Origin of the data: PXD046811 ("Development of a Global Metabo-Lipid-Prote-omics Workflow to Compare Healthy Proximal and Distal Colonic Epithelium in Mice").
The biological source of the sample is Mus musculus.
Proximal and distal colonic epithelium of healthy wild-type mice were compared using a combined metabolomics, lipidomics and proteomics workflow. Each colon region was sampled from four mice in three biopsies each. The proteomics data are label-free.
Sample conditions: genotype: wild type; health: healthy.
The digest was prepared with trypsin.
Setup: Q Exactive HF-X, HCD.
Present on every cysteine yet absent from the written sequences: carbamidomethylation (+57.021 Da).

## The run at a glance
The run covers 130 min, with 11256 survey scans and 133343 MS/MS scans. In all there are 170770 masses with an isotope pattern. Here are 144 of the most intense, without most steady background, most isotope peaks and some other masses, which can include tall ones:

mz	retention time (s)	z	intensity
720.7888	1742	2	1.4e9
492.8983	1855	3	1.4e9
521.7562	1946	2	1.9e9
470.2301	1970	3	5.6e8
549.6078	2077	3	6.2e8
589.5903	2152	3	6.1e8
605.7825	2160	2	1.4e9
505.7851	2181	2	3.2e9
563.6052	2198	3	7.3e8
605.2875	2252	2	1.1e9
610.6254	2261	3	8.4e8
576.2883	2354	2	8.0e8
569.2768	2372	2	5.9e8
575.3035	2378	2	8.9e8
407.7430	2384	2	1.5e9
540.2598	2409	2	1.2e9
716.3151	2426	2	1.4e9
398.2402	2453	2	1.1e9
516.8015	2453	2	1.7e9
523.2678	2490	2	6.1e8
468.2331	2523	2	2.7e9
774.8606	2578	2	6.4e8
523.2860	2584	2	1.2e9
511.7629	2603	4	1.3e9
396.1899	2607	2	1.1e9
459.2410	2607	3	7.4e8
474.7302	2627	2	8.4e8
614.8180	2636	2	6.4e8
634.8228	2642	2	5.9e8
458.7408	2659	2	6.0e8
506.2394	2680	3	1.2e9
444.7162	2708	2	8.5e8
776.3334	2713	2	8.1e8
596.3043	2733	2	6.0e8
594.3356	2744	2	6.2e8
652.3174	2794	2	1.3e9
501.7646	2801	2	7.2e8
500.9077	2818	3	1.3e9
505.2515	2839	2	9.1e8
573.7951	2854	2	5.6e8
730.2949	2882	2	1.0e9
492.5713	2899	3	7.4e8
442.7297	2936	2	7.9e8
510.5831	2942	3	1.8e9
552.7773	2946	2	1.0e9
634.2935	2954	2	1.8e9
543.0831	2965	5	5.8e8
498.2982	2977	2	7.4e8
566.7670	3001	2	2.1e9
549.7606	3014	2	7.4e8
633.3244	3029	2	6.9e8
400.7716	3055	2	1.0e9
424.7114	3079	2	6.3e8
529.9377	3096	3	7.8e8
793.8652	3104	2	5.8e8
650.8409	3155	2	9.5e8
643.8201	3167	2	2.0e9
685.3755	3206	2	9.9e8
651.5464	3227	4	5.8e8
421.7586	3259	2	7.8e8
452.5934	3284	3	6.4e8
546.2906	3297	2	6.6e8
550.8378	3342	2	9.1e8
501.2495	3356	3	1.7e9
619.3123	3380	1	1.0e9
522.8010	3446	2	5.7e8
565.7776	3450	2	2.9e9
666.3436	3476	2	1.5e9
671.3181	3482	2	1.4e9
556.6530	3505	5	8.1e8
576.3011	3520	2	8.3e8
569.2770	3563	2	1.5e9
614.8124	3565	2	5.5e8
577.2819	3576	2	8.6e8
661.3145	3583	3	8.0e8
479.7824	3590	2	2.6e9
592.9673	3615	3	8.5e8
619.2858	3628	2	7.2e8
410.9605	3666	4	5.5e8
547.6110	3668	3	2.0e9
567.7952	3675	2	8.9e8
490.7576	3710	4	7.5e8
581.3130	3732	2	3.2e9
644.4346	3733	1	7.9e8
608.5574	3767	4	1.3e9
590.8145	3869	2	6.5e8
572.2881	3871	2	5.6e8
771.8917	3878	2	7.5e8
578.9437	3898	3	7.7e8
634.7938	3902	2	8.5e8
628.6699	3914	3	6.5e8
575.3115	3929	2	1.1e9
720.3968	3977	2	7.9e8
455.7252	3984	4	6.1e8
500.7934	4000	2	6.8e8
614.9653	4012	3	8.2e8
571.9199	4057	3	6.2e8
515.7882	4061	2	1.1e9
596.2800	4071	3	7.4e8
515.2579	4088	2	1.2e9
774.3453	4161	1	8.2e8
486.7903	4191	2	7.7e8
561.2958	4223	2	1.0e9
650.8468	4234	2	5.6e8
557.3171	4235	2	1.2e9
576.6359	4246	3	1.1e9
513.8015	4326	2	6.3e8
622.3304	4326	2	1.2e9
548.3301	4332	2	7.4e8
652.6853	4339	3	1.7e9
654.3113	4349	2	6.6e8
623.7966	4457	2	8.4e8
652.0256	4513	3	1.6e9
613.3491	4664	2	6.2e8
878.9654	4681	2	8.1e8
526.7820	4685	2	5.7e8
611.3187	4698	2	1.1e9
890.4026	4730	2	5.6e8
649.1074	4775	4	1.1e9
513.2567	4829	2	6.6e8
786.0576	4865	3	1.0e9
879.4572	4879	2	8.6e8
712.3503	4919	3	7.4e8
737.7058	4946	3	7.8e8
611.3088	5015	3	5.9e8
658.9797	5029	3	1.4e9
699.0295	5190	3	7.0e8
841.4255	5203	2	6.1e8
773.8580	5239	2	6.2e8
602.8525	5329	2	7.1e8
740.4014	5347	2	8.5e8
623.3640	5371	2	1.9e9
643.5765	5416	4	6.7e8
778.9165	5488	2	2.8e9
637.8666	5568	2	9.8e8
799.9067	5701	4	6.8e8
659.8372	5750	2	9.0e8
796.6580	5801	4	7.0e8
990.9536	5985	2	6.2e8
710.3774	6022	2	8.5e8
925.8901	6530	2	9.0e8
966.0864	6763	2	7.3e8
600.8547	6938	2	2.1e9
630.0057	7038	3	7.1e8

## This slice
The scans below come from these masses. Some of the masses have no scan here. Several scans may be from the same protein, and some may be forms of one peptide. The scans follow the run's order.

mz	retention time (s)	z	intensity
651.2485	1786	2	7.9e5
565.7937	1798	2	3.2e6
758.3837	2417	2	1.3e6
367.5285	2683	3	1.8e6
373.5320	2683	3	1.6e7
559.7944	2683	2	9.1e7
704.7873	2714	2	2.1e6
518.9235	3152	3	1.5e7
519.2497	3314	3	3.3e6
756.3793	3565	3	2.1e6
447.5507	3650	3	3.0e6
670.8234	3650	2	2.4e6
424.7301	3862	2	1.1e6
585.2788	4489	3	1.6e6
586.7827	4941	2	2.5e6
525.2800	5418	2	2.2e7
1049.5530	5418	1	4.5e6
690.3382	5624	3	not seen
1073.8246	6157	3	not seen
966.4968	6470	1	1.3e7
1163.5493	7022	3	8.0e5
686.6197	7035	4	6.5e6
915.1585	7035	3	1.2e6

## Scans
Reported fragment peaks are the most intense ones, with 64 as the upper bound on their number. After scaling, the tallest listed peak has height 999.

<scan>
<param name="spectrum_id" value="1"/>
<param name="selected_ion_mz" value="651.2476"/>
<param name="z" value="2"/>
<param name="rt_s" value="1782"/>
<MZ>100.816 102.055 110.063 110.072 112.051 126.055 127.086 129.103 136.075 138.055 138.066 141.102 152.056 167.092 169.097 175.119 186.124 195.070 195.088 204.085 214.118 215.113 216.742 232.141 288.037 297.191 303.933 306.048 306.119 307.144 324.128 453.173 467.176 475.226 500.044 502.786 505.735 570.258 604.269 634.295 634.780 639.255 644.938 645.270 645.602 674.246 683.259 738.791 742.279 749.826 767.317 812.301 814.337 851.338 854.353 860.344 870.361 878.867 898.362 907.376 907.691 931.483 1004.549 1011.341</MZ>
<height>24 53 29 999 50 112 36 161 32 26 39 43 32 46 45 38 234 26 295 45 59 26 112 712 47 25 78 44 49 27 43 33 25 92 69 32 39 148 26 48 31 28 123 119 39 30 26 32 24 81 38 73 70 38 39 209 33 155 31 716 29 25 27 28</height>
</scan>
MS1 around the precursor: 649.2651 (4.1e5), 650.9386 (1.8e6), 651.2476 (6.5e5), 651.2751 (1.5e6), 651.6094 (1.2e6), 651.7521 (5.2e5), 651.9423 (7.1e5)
Fragment annotation: 742.28 = y6, 898.36 = y8 +GV, 129.10 = y1-H2O, 102.06 = imm. E
Candidates:
#1 GGCEGVCSCTSK	40%

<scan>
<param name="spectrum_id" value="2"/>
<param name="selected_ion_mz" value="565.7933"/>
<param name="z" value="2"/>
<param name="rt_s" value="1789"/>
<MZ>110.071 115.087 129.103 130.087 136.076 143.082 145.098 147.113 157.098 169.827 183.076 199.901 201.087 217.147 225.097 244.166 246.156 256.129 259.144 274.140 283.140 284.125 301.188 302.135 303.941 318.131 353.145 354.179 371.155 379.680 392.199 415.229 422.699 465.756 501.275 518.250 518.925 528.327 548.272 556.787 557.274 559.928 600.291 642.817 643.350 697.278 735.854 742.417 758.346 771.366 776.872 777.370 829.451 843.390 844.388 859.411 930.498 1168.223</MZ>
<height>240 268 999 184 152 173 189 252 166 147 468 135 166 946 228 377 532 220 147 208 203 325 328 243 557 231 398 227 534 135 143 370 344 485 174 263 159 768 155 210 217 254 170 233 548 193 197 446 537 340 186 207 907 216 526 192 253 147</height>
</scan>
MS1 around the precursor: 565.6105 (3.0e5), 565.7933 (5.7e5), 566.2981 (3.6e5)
Fragment annotation: 147.11 = y1 +K, 244.17 = y2 +P, 528.33 = y4 +QR, 643.35 = y5 +D, 742.42 = y6 +V, 829.45 = y7 +S, 415.23 = y7++, 930.50 = y8 +T, 465.76 = y8++, 501.28 = y9++ +A, 201.09 = b2 +(ac)-SA, 302.14 = b3 +T, 129.10 = y1-H2O, 130.09 = y1-NH3, 183.08 = b2-H2O, 284.13 = b3-H2O, 371.16 = b4-H2O, 274.14 = a3, 556.79 = p-H2O++, 557.27 = p-NH3++
Candidates:
#1 (ac)-SATSVDQRPK	99%

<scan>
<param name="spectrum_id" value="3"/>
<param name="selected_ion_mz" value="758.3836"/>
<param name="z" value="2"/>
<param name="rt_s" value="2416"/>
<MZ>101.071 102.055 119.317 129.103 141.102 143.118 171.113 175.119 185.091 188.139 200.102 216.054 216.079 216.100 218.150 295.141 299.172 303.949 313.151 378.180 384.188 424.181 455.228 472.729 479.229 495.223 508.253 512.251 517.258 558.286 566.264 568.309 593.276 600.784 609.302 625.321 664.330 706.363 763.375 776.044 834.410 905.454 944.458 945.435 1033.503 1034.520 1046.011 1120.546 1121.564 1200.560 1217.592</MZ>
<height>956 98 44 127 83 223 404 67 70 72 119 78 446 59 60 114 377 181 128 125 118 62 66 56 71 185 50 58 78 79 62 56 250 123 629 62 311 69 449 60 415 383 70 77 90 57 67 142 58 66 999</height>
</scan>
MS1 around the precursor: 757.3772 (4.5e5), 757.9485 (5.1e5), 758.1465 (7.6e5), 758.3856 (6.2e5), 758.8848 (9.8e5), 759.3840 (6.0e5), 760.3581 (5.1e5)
Fragment annotation: 218.15 = y2 +AK, 378.18 = y3 +C, 479.23 = y4 +T, 593.28 = y5 +N, 706.36 = y6 +I, 763.38 = y7 +G, 834.41 = y8 +A, 905.45 = y9 +A, 1033.50 = y10 +Q, 517.26 = y10++, 1120.55 = y11 +S, 1217.59 = y12 +P, 609.30 = y12++, 171.11 = b2 +VA, 299.17 = b3 +Q, 129.10 = y1-H2O, 508.25 = y10-H2O++, 1200.56 = y12-NH3, 600.78 = y12-NH3++, 1121.56 = b12-NH3, 143.12 = a2, 185.09 = int(PS), 200.10 = int(AQ), 216.10 = int(SQ), 295.14 = int(QPS-H2O), 313.15 = int(QPS), 384.19 = int(AQPS), 455.23 = int(PSQAA), 101.07 = imm. Q
Candidates:
#1 VAQPSQAAGINTCAK	99%

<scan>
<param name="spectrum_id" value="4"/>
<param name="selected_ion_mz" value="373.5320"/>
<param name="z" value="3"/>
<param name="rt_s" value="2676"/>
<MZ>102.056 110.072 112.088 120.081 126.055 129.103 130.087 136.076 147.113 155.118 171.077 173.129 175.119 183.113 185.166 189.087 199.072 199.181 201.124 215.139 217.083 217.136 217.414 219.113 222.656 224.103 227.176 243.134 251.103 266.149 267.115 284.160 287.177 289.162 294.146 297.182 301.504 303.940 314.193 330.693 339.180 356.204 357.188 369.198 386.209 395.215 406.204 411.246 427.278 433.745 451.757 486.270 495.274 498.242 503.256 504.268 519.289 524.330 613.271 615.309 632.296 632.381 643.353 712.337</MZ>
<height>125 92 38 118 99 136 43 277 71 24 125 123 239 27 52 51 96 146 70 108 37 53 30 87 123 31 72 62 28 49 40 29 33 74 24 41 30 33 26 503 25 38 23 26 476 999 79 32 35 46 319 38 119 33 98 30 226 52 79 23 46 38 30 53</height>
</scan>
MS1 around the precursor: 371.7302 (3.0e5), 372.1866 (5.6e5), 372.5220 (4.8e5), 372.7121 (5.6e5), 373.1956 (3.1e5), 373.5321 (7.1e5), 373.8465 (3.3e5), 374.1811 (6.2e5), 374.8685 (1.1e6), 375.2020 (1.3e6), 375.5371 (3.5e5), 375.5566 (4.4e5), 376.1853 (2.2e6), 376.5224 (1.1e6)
Fragment annotation: 175.12 = y1 +R, 222.66 = y3++ +IR, 287.18 = y4++ +E, 330.69 = y5++ +S, 395.22 = y6++ +E, 451.76 = y7++ +I, 301.50 = y7+++, 495.27 = y8++ +S, 217.08 = b2 +ES, 314.19 = y2-NH3, 427.28 = y3-NH3, 643.35 = y5-NH3, 386.21 = y6-H2O++, 486.27 = y8-H2O++, 199.07 = b2-H2O, 102.06 = a1, 189.09 = a2, 173.13 = int(SI-CO), 183.11 = int(SI-H2O), 201.12 = int(SI), 215.14 = int(IE-CO), 243.13 = int(IE), 112.09 = imm. R-NH3
Candidates:
#1 ESIESEIRR	99%

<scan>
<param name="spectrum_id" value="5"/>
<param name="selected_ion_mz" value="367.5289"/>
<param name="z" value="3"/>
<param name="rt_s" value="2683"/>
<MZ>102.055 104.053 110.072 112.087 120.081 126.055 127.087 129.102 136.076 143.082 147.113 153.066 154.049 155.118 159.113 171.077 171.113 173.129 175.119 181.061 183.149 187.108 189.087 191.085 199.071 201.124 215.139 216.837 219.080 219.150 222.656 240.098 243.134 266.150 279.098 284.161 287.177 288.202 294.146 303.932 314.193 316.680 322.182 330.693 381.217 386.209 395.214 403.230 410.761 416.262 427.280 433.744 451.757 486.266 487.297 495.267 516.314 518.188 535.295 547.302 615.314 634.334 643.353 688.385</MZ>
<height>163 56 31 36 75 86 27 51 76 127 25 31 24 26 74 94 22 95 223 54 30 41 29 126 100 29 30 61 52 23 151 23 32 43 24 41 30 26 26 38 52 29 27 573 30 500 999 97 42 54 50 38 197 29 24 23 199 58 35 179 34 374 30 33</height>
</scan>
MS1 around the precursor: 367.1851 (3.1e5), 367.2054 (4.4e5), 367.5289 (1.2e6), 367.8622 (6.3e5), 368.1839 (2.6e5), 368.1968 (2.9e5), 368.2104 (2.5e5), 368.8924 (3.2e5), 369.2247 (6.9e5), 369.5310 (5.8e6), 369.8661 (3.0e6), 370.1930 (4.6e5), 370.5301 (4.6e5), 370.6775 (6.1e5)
Compared with scan 4, the neutral mass is about 18.01 Da lighter. Shared peaks include scan 4's y1, y3++, y4++, y5++, y6++ and y7++. Moved by the same mass, divided by the ion's charge: scan 4's b2 to 199.07, y8++ to 486.27.
Fragment annotation: 175.12 = y1 +R, 222.66 = y3++ +IR, 287.18 = y4++ +E, 330.69 = y5++ +S, 395.21 = y6++ +E, 451.76 = y7++ +I, 486.27 = y8++ +S(-h2o), 199.07 = b2 +ES(-h2o), 314.19 = y2-NH3, 427.28 = y3-NH3, 643.35 = y5-NH3, 322.18 = y5-NH3++, 386.21 = y6-H2O++, 181.06 = b2-H2O, 294.15 = b3-H2O, 102.06 = a1, 171.08 = a2, 284.16 = a3, 215.14 = int(IE-CO), 243.13 = int(IE), 112.09 = imm. R-NH3
Candidates:
#1 ES(-h2o)IESEIRR	70%
#2 E(-h2o)SIESEIRR	20%

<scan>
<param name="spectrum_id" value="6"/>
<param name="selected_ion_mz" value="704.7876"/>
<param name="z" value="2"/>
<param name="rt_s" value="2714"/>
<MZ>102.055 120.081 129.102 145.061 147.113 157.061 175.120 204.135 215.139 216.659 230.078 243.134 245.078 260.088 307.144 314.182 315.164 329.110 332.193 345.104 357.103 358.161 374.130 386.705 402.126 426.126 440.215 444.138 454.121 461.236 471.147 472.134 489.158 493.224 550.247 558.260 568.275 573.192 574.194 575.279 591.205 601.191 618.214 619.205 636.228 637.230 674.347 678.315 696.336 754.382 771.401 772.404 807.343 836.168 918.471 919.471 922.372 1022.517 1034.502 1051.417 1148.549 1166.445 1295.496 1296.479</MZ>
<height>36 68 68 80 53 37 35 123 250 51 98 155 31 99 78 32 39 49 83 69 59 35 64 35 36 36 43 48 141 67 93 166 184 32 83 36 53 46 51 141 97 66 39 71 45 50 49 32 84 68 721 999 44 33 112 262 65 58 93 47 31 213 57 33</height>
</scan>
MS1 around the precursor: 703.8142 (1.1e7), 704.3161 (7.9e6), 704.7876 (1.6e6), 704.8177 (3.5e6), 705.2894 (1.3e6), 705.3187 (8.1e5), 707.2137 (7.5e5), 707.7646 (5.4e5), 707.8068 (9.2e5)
Fragment annotation: 147.11 = y1 +K, 307.14 = y2 +C, 493.22 = y3 +W, 550.25 = y4 +G, 807.34 = y6 +EQ, 922.37 = y7 +D, 1051.42 = y8 +E, 1166.45 = y9 +D, 1295.50 = y10 +E, 243.13 = b2 +IE, 358.16 = b3 +D, 129.10 = y1-H2O, 215.14 = a2, 102.06 = imm. E
Candidates:
#1 IEDEDEQGWCK	99%
Looks chimeric with: SGDNDFPVNEQGK/2 at m/z 703.81, with 145.06 = b2, 204.14 = y2, 260.09 = b3, 332.19 = y3, 374.13 = b4, 461.24 = y4, 489.16 = b5, 575.28 = y5, 636.23 = b6, 674.35 = y6, 771.40 = y7, 918.47 = y8

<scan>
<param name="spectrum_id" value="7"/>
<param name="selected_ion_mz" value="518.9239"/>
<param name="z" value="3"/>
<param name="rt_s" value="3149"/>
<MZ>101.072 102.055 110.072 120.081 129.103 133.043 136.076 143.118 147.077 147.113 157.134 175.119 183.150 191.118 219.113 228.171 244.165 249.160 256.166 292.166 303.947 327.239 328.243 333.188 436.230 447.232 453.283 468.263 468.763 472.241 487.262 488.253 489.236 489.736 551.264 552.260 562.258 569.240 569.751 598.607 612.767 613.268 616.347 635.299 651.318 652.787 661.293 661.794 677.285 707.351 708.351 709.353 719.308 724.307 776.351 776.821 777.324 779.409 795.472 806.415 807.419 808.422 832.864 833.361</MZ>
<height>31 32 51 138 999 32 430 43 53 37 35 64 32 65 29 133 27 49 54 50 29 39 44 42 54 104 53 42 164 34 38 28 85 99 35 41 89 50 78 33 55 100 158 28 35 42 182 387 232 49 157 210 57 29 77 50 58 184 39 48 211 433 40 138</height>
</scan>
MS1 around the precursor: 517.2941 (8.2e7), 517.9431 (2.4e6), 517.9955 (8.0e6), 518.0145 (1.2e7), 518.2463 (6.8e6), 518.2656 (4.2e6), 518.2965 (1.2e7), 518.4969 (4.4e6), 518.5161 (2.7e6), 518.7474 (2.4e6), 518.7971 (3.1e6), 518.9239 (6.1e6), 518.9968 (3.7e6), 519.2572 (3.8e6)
Fragment annotation: 175.12 = y1 +R, 333.19 = y3 +GT, 447.23 = y4 +N, 562.26 = y5 +D, 677.29 = y6 +D, 776.35 = y7 +V, 453.28 = b5, 616.35 = b6 +Y, 779.41 = b7 +Y, 488.25 = b9-H2O++, 136.08 = imm. Y
Candidates:
#1 KGPGLYYVDDNGTR	99%

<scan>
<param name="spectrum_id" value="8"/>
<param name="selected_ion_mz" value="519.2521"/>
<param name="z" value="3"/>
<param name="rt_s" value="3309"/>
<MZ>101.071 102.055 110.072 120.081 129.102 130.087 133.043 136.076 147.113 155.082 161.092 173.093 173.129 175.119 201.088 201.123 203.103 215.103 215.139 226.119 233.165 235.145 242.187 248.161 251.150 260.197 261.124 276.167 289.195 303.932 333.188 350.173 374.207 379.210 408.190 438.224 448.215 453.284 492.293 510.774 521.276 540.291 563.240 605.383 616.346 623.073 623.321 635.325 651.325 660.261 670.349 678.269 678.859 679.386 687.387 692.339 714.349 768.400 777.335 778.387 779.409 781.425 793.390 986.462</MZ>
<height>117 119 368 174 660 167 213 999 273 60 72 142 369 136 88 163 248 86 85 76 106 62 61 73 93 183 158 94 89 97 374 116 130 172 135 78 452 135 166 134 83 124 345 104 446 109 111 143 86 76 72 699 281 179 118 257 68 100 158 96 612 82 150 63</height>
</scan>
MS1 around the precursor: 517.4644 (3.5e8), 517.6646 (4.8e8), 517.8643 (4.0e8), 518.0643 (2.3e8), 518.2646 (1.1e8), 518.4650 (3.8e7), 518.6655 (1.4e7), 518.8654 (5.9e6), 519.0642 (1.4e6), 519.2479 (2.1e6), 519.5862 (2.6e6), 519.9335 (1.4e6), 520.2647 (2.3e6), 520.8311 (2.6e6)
Relative to scan 7, the neutral mass is about 0.98 Da heavier. Shared peaks include that scan's b5, b6, b7, y1 and y3. Shifted by that mass: that scan's y4 to 448.22, y5 to 563.24, y6 to 678.27, y7 to 777.34.
Fragment annotation: 175.12 = y1 +R, 276.17 = y2 +T, 333.19 = y3 +G, 448.22 = y4 +N(deam), 563.24 = y5 +D, 678.27 = y6 +D, 777.34 = y7 +V, 453.28 = b5, 616.35 = b6 +Y, 779.41 = b7 +Y, 660.26 = y6-H2O, 136.08 = imm. Y
Candidates:
#1 KGPGLYYVDDN(deam)GTR	99%

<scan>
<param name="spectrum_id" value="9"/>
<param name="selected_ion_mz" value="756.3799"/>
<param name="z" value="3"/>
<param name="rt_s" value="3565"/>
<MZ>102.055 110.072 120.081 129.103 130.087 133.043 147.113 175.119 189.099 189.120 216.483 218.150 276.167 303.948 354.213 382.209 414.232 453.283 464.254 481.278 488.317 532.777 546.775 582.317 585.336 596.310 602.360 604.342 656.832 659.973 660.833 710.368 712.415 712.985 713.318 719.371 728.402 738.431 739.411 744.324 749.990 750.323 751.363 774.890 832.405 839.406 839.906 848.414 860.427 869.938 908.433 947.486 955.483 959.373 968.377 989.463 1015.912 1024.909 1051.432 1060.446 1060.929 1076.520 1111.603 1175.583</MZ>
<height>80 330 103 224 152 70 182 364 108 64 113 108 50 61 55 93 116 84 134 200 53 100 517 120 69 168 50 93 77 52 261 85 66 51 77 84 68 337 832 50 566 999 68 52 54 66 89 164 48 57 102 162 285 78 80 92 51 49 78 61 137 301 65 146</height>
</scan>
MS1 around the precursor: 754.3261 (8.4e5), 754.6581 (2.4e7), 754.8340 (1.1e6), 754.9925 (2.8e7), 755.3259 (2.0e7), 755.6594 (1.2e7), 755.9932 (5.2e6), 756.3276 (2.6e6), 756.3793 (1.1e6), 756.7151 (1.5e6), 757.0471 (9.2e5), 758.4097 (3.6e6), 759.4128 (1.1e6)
Fragment annotation: 175.12 = y1 +R, 604.34 = y5, 719.37 = y6 +D, 848.41 = y7 +E, 947.49 = y8 +V, 1076.52 = y9 +E, 1175.58 = y10 +V, 656.83 = y11++ +H, 955.48 = b8, 546.78 = b9++ +H, 596.31 = b10++ +V, 660.83 = b11++ +E, 710.37 = b12++ +V, 774.89 = b13++ +E, 832.41 = b14++ +D, 102.06 = imm. E, 110.07 = imm. H
Candidates:
#1 LRQDLEAEHVEVEDTTLNR	90%

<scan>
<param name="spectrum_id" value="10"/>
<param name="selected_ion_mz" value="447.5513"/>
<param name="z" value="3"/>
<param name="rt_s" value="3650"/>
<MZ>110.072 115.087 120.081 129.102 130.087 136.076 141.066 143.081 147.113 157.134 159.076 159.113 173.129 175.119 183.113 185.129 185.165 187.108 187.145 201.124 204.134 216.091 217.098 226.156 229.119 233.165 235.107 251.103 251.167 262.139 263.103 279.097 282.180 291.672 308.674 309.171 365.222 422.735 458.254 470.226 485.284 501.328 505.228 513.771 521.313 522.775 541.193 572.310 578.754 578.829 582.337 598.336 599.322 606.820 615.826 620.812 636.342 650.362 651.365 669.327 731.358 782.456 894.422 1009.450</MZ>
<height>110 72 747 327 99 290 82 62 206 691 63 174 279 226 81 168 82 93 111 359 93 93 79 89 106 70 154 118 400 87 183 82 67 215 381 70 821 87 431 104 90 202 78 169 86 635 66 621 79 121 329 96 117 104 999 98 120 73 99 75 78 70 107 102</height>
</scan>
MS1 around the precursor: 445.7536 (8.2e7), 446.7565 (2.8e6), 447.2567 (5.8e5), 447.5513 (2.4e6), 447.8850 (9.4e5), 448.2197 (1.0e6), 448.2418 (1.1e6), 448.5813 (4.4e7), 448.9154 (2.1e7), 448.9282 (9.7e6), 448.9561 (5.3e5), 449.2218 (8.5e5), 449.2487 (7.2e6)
Fragment annotation: 147.11 = y1 +K, 262.14 = y2 +D, 731.36 = y6, 894.42 = y7 +Y, 1009.45 = y8 +D, 505.23 = y8++, 185.13 = b2 +AL, 129.10 = y1-H2O, 130.09 = y1-NH3, 157.13 = a2, 470.23 = int(DPKE), 541.19 = int(FDYD), 120.08 = imm. F, 136.08 = imm. Y
Candidates:
#1 ALFDYDPKEDK	99%

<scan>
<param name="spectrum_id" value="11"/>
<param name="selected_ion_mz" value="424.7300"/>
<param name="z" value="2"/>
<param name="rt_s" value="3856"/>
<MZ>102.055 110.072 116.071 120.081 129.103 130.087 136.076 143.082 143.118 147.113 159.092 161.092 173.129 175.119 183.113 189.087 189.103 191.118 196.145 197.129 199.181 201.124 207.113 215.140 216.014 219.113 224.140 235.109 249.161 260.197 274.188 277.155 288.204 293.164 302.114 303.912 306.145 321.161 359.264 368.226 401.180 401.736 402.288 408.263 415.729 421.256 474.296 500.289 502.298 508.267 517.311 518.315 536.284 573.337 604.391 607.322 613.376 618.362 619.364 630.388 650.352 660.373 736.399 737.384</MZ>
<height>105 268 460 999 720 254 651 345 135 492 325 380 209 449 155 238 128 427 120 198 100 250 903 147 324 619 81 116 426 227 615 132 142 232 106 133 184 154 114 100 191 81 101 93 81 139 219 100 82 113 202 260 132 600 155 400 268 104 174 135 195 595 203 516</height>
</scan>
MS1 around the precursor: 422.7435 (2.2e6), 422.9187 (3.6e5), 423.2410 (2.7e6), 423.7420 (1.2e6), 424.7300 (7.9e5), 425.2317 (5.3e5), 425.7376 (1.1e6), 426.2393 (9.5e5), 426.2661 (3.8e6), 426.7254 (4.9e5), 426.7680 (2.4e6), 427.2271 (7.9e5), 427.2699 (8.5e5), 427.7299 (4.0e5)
Fragment annotation: 147.11 = y1 +K, 260.20 = y2 +I, 359.26 = y3 +V, 474.30 = y4 +D, 660.37 = y5 +W, 189.09 = b2 +ST, 129.10 = y1-H2O, 130.09 = y1-NH3, 161.09 = a2, 415.73 = p-H2O++, 159.09 = imm. W
Candidates:
#1 STWDVIK	95%

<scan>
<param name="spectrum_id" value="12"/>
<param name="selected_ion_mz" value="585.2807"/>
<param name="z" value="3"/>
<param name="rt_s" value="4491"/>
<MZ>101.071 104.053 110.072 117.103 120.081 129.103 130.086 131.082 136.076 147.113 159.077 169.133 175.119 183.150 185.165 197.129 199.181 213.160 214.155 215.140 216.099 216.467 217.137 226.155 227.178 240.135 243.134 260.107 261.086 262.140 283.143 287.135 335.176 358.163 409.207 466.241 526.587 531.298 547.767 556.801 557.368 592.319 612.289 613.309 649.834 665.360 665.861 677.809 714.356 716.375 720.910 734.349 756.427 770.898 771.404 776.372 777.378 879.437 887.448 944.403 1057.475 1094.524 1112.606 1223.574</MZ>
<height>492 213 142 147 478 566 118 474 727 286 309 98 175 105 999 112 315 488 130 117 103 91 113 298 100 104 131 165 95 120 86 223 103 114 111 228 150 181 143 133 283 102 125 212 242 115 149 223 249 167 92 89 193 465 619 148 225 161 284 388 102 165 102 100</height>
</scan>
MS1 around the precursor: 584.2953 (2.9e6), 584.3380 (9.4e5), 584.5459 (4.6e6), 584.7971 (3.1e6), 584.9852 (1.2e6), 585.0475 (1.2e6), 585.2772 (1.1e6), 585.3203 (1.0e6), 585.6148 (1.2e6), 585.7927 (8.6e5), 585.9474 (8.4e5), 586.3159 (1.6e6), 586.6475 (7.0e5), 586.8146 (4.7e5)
Fragment annotation: 147.11 = y1 +K, 262.14 = y2 +D, 409.21 = y3 +F, 716.38 = y6 +GHL, 879.44 = y7 +Y, 1094.52 = y9 +SQ, 547.77 = y9++, 1223.57 = y10 +E, 612.29 = y10++, 677.81 = y11++ +M, 734.35 = y12++ +I, 159.08 = b2 +SA, 287.14 = b3 +Q, 129.10 = y1-H2O, 130.09 = y1-NH3, 131.08 = a2, 101.07 = imm. Q, 104.05 = imm. M, 110.07 = imm. H, 120.08 = imm. F, 136.08 = imm. Y
Candidates:
#1 SAQIMESQYGHLFDK	99%

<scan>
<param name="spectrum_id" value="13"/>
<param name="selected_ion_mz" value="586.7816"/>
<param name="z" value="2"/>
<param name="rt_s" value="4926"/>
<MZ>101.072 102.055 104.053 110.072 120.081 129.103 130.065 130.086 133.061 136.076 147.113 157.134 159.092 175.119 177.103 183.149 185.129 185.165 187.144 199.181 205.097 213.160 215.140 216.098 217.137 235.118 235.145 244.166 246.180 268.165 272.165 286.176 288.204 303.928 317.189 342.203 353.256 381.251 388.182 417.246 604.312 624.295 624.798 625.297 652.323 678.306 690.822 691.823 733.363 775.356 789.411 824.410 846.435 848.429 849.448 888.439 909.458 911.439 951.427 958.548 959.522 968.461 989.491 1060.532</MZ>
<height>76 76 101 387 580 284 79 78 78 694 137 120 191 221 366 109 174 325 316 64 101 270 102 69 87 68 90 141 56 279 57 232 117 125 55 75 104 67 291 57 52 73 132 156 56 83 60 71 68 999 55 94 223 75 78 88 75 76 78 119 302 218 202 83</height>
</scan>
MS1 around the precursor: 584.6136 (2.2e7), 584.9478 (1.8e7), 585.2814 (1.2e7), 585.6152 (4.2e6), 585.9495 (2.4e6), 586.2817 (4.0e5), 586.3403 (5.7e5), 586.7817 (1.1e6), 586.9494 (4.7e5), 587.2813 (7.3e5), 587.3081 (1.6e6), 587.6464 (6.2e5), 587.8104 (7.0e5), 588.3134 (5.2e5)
Fragment annotation: 133.06 = y1 +N, 824.41 = y7, 911.44 = y8 +S, 968.46 = y9 +G, 205.10 = b2 +GF, 652.32 = b6, 951.43 = y9-NH3, 177.10 = a2, 120.08 = imm. F
Candidates:
#1 GFGSFRFPSGN	70%

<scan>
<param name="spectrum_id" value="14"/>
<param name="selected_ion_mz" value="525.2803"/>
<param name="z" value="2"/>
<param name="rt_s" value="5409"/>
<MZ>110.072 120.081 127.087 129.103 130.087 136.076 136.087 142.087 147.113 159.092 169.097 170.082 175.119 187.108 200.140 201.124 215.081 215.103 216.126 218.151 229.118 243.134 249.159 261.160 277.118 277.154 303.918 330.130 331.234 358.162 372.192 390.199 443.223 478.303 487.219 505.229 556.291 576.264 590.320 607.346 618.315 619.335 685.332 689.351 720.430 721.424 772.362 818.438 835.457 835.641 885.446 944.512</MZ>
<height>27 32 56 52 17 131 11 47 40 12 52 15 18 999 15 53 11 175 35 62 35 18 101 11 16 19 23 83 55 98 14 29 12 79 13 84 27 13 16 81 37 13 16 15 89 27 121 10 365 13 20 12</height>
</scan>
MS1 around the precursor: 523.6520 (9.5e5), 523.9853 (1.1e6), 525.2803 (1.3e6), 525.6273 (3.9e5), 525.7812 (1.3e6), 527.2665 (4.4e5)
Fragment annotation: 147.11 = y1 +K, 218.15 = y2 +A, 331.23 = y3 +L, 478.30 = y4 +F, 607.35 = y5 +E, 720.43 = y6 +L, 835.46 = y7 +D, 215.10 = b2 +DV, 330.13 = b3 +D, 129.10 = y1-H2O, 130.09 = y1-NH3, 200.14 = y2-H2O, 201.12 = y2-NH3, 590.32 = y5-NH3, 818.44 = y7-NH3, 187.11 = a2, 229.12 = int(DL), 243.13 = int(LE), 261.16 = int(FL), 277.12 = int(EF), 358.16 = int(DLE), 505.23 = int(DLEF), 120.08 = imm. F
Candidates:
#1 DVDLEFLAK	99%

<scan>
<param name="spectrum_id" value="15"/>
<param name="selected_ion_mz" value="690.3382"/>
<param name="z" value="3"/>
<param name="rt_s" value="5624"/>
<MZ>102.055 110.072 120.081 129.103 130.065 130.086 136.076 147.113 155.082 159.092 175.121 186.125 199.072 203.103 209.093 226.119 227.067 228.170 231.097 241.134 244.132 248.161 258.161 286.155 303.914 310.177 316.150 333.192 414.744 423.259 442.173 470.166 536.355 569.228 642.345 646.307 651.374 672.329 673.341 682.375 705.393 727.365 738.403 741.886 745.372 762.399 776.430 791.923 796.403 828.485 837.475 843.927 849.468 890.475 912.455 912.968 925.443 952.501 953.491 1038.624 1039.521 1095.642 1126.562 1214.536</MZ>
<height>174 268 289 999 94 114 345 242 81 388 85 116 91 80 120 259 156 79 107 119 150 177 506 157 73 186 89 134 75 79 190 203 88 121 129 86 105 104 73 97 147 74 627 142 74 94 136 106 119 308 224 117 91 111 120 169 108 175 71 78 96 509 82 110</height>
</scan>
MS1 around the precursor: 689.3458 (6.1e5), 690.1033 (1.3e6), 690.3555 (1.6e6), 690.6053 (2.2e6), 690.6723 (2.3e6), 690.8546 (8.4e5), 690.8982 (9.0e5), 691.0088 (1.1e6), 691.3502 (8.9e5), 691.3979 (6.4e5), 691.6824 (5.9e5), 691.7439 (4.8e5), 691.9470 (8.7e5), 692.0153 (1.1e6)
Fragment annotation: 147.11 = y1 +K, 310.18 = y2 +Y, 423.26 = y3 +L, 651.37 = y5 +DL, 738.40 = y6 +S, 837.48 = y7 +V, 952.50 = y8 +D, 1039.52 = y9 +S, 1126.56 = y10 +S, 741.89 = y13++ +KVE, 912.97 = y16++ +GWV, 129.10 = y1-H2O, 130.09 = y1-NH3, 227.07 = b2-H2O, 470.17 = b4-H2O, 569.23 = b5-H2O, 796.40 = b7-H2O, 925.44 = b8-H2O, 1214.54 = b11-H2O, 102.06 = a1, 316.15 = int(VES), 136.08 = imm. Y, 159.09 = imm. W
Candidates:
#1 EDGWVKVESSDVSDLLYK	99%

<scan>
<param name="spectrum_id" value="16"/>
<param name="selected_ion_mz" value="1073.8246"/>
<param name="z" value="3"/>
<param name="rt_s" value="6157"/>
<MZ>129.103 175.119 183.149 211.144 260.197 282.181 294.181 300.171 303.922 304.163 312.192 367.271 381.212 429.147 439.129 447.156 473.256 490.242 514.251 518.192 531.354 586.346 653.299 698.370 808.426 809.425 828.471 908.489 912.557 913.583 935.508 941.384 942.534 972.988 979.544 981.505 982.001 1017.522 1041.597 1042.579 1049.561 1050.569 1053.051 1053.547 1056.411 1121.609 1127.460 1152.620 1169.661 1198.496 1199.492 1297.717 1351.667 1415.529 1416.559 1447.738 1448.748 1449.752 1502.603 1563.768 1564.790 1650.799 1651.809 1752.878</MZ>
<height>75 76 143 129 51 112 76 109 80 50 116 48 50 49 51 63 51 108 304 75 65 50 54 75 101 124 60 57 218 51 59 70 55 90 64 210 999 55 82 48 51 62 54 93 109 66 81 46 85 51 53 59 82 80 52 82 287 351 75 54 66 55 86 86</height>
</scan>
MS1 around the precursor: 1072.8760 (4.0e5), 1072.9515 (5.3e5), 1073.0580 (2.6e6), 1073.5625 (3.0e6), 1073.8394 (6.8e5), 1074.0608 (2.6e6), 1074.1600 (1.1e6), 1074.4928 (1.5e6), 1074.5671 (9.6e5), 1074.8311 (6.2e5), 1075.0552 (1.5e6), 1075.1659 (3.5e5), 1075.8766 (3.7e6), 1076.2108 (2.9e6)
Fragment annotation: 175.12 = y1 +R, 304.16 = y2 +E, 490.24 = y3 +W, 653.30 = y4 +Y, 941.38 = y6 +CQ, 1056.41 = y7 +D, 1127.46 = y8 +A, 1198.50 = y9 +A, 1415.53 = y11 +GC, 1502.60 = y12 +S, 473.26 = b4, 586.35 = b5 +I, 828.47 = b7 +EI, 1297.72 = b11-H2O, 1199.49 = y9 isotope
Candidates:
#1 MNKVIEINPYLLGTMSGCAADCQYWER	90%
Looks chimeric with: LAPITSDPTEAAAVGAVEASFK/2 at m/z 1073.06, with 282.18 = b3, 294.18 = y2, 381.21 = y3, 698.37 = b7, 808.43 = y8, 1049.56 = y11, 1447.74 = y15

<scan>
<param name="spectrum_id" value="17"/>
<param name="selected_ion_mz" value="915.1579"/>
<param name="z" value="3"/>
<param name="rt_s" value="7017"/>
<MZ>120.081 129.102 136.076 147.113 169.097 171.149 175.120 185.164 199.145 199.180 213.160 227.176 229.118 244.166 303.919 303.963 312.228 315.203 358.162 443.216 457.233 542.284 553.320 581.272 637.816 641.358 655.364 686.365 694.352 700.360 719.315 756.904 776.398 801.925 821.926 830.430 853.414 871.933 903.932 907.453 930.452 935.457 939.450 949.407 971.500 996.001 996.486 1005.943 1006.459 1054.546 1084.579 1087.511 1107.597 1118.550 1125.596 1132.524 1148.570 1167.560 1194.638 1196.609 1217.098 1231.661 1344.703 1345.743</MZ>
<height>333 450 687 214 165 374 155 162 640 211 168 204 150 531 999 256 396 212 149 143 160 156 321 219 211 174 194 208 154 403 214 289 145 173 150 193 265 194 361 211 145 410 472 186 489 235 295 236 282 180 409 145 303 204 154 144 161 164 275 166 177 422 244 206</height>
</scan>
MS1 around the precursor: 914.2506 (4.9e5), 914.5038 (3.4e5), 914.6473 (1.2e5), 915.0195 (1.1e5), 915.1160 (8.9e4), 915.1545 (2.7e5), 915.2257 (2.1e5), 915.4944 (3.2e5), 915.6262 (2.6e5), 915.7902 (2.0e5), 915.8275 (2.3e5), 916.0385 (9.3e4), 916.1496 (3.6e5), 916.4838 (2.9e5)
Fragment annotation: 147.11 = y1 +K, 244.17 = y2 +P, 315.20 = y3 +A, 971.50 = y9, 1084.58 = y10 +I, 1231.66 = y11 +F, 1118.55 = b10, 700.36 = b13++ +PAI, 756.90 = b14++ +I, 830.43 = b15++ +F, 129.10 = y1-H2O, 1125.60 = y21-H2O++, 821.93 = b15-NH3++, 358.16 = int(IDE), 120.08 = imm. F
Candidates:
#1 KAFEEAEKNAPAIIFIDELDAIAPK	90%

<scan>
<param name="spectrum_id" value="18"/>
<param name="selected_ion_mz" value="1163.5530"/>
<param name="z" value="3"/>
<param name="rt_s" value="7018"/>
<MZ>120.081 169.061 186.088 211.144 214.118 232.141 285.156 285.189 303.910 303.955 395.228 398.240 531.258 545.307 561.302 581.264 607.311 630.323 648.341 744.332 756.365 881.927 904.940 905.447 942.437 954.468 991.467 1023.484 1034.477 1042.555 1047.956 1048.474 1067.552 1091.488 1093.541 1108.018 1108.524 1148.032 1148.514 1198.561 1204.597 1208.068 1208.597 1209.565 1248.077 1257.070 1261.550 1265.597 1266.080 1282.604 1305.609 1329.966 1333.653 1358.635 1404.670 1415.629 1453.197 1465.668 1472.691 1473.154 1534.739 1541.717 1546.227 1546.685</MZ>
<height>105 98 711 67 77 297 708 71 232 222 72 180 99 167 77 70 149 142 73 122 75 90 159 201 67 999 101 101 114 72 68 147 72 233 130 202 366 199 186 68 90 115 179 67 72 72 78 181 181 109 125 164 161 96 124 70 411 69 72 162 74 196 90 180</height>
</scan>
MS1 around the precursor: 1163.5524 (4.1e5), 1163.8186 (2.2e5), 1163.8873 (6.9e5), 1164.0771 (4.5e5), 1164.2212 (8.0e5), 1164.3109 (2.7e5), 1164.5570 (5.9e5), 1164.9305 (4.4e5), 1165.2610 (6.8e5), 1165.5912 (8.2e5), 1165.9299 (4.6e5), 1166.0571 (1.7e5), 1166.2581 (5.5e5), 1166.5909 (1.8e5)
Fragment annotation: 232.14 = y2 +GR, 581.26 = y5 +SFD, 744.33 = y6 +Y, 954.47 = y8 +PI, 1067.55 = y9 +I, 1204.60 = y10 +H, 904.94 = y16++, 1034.48 = y19++ +SGD, 1108.02 = y20++ +F, 1208.07 = y22++ +SI, 1265.60 = y23++ +D, 1358.64 = y24++ +W, 1415.63 = y25++ +N, 1472.69 = y26++ +N, 1546.23 = y27++ +F, 186.09 = b2 +GQ, 285.16 = b3 +V, 398.24 = b4 +L, 545.31 = b5 +F, 1257.07 = y23-NH3++, 169.06 = b2-NH3, 756.37 = b7-NH3, 942.44 = b8-NH3, 1404.67 = b12-NH3, 211.14 = int(IP), 120.08 = imm. F, 905.45 = y16++ isotope, 1108.52 = y20++ isotope
Candidates:
#1 GQVLFNNWDSIFSGDGGQFNTHIPIYSFDGR	99%

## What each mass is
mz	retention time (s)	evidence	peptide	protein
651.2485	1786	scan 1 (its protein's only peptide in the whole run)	GGCEGVCSCTSK (only a guess)	Abca4, if the peptide is right (rests on one peptide)
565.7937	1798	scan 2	(ac)-SATSVDQRPK	Ythdf3
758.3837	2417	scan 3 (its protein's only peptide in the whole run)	VAQPSQAAGINTCAK	Fgd4 (rests on one peptide)
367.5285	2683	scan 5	ES(-h2o)IESEIRR (site uncertain)	Vcp
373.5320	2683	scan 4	ESIESEIRR	Vcp
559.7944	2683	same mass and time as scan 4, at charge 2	ESIESEIRR	Vcp
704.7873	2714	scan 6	IEDEDEQGWCK	Pacsin2
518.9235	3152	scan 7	KGPGLYYVDDNGTR	Psmb8
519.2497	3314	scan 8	KGPGLYYVDDN(deam)GTR	Psmb8
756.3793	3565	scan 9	LRQDLEAEHVEVEDTTLNR	Bola2
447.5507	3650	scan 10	ALFDYDPKEDK	Mpp7
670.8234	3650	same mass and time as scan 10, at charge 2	ALFDYDPKEDK	Mpp7
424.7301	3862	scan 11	STWDVIK	Clca3b
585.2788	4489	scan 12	SAQIMESQYGHLFDK	Mpp7
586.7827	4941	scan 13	GFGSFRFPSGN (uncertain)	Vcp, if the peptide is right
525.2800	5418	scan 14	DVDLEFLAK	Vcp
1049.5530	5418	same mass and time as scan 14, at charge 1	DVDLEFLAK	Vcp
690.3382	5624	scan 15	EDGWVKVESSDVSDLLYK	Psmb8
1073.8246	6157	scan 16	MNKVIEINPYLLGTMSGCAADCQYWER	Psmb8
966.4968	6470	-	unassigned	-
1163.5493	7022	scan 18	GQVLFNNWDSIFSGDGGQFNTHIPIYSFDGR	Col15a1
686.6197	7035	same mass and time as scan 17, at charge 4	KAFEEAEKNAPAIIFIDELDAIAPK	Vcp
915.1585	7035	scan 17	KAFEEAEKNAPAIIFIDELDAIAPK	Vcp

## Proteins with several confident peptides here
- Scans 4, 5, 14 and 17: 3 peptides of Transitional endoplasmic reticulum ATPase (Vcp, Q01853). These scans cover residues 288-312, 669-677 and 701-709 of its 806 residues. Scan 13 may belong here too.
- Scans 7, 8, 15 and 16: 3 peptides of Proteasome subunit beta type-8 (Psmb8, P28063). These scans cover residues 103-129, 179-192 and 253-270 of its 276 residues.
- Scans 10 and 12: 2 peptides of MAGUK p55 subfamily member 7 (Mpp7, Q8BVD5). These scans cover residues 235-245 and 527-541 of its 576 residues.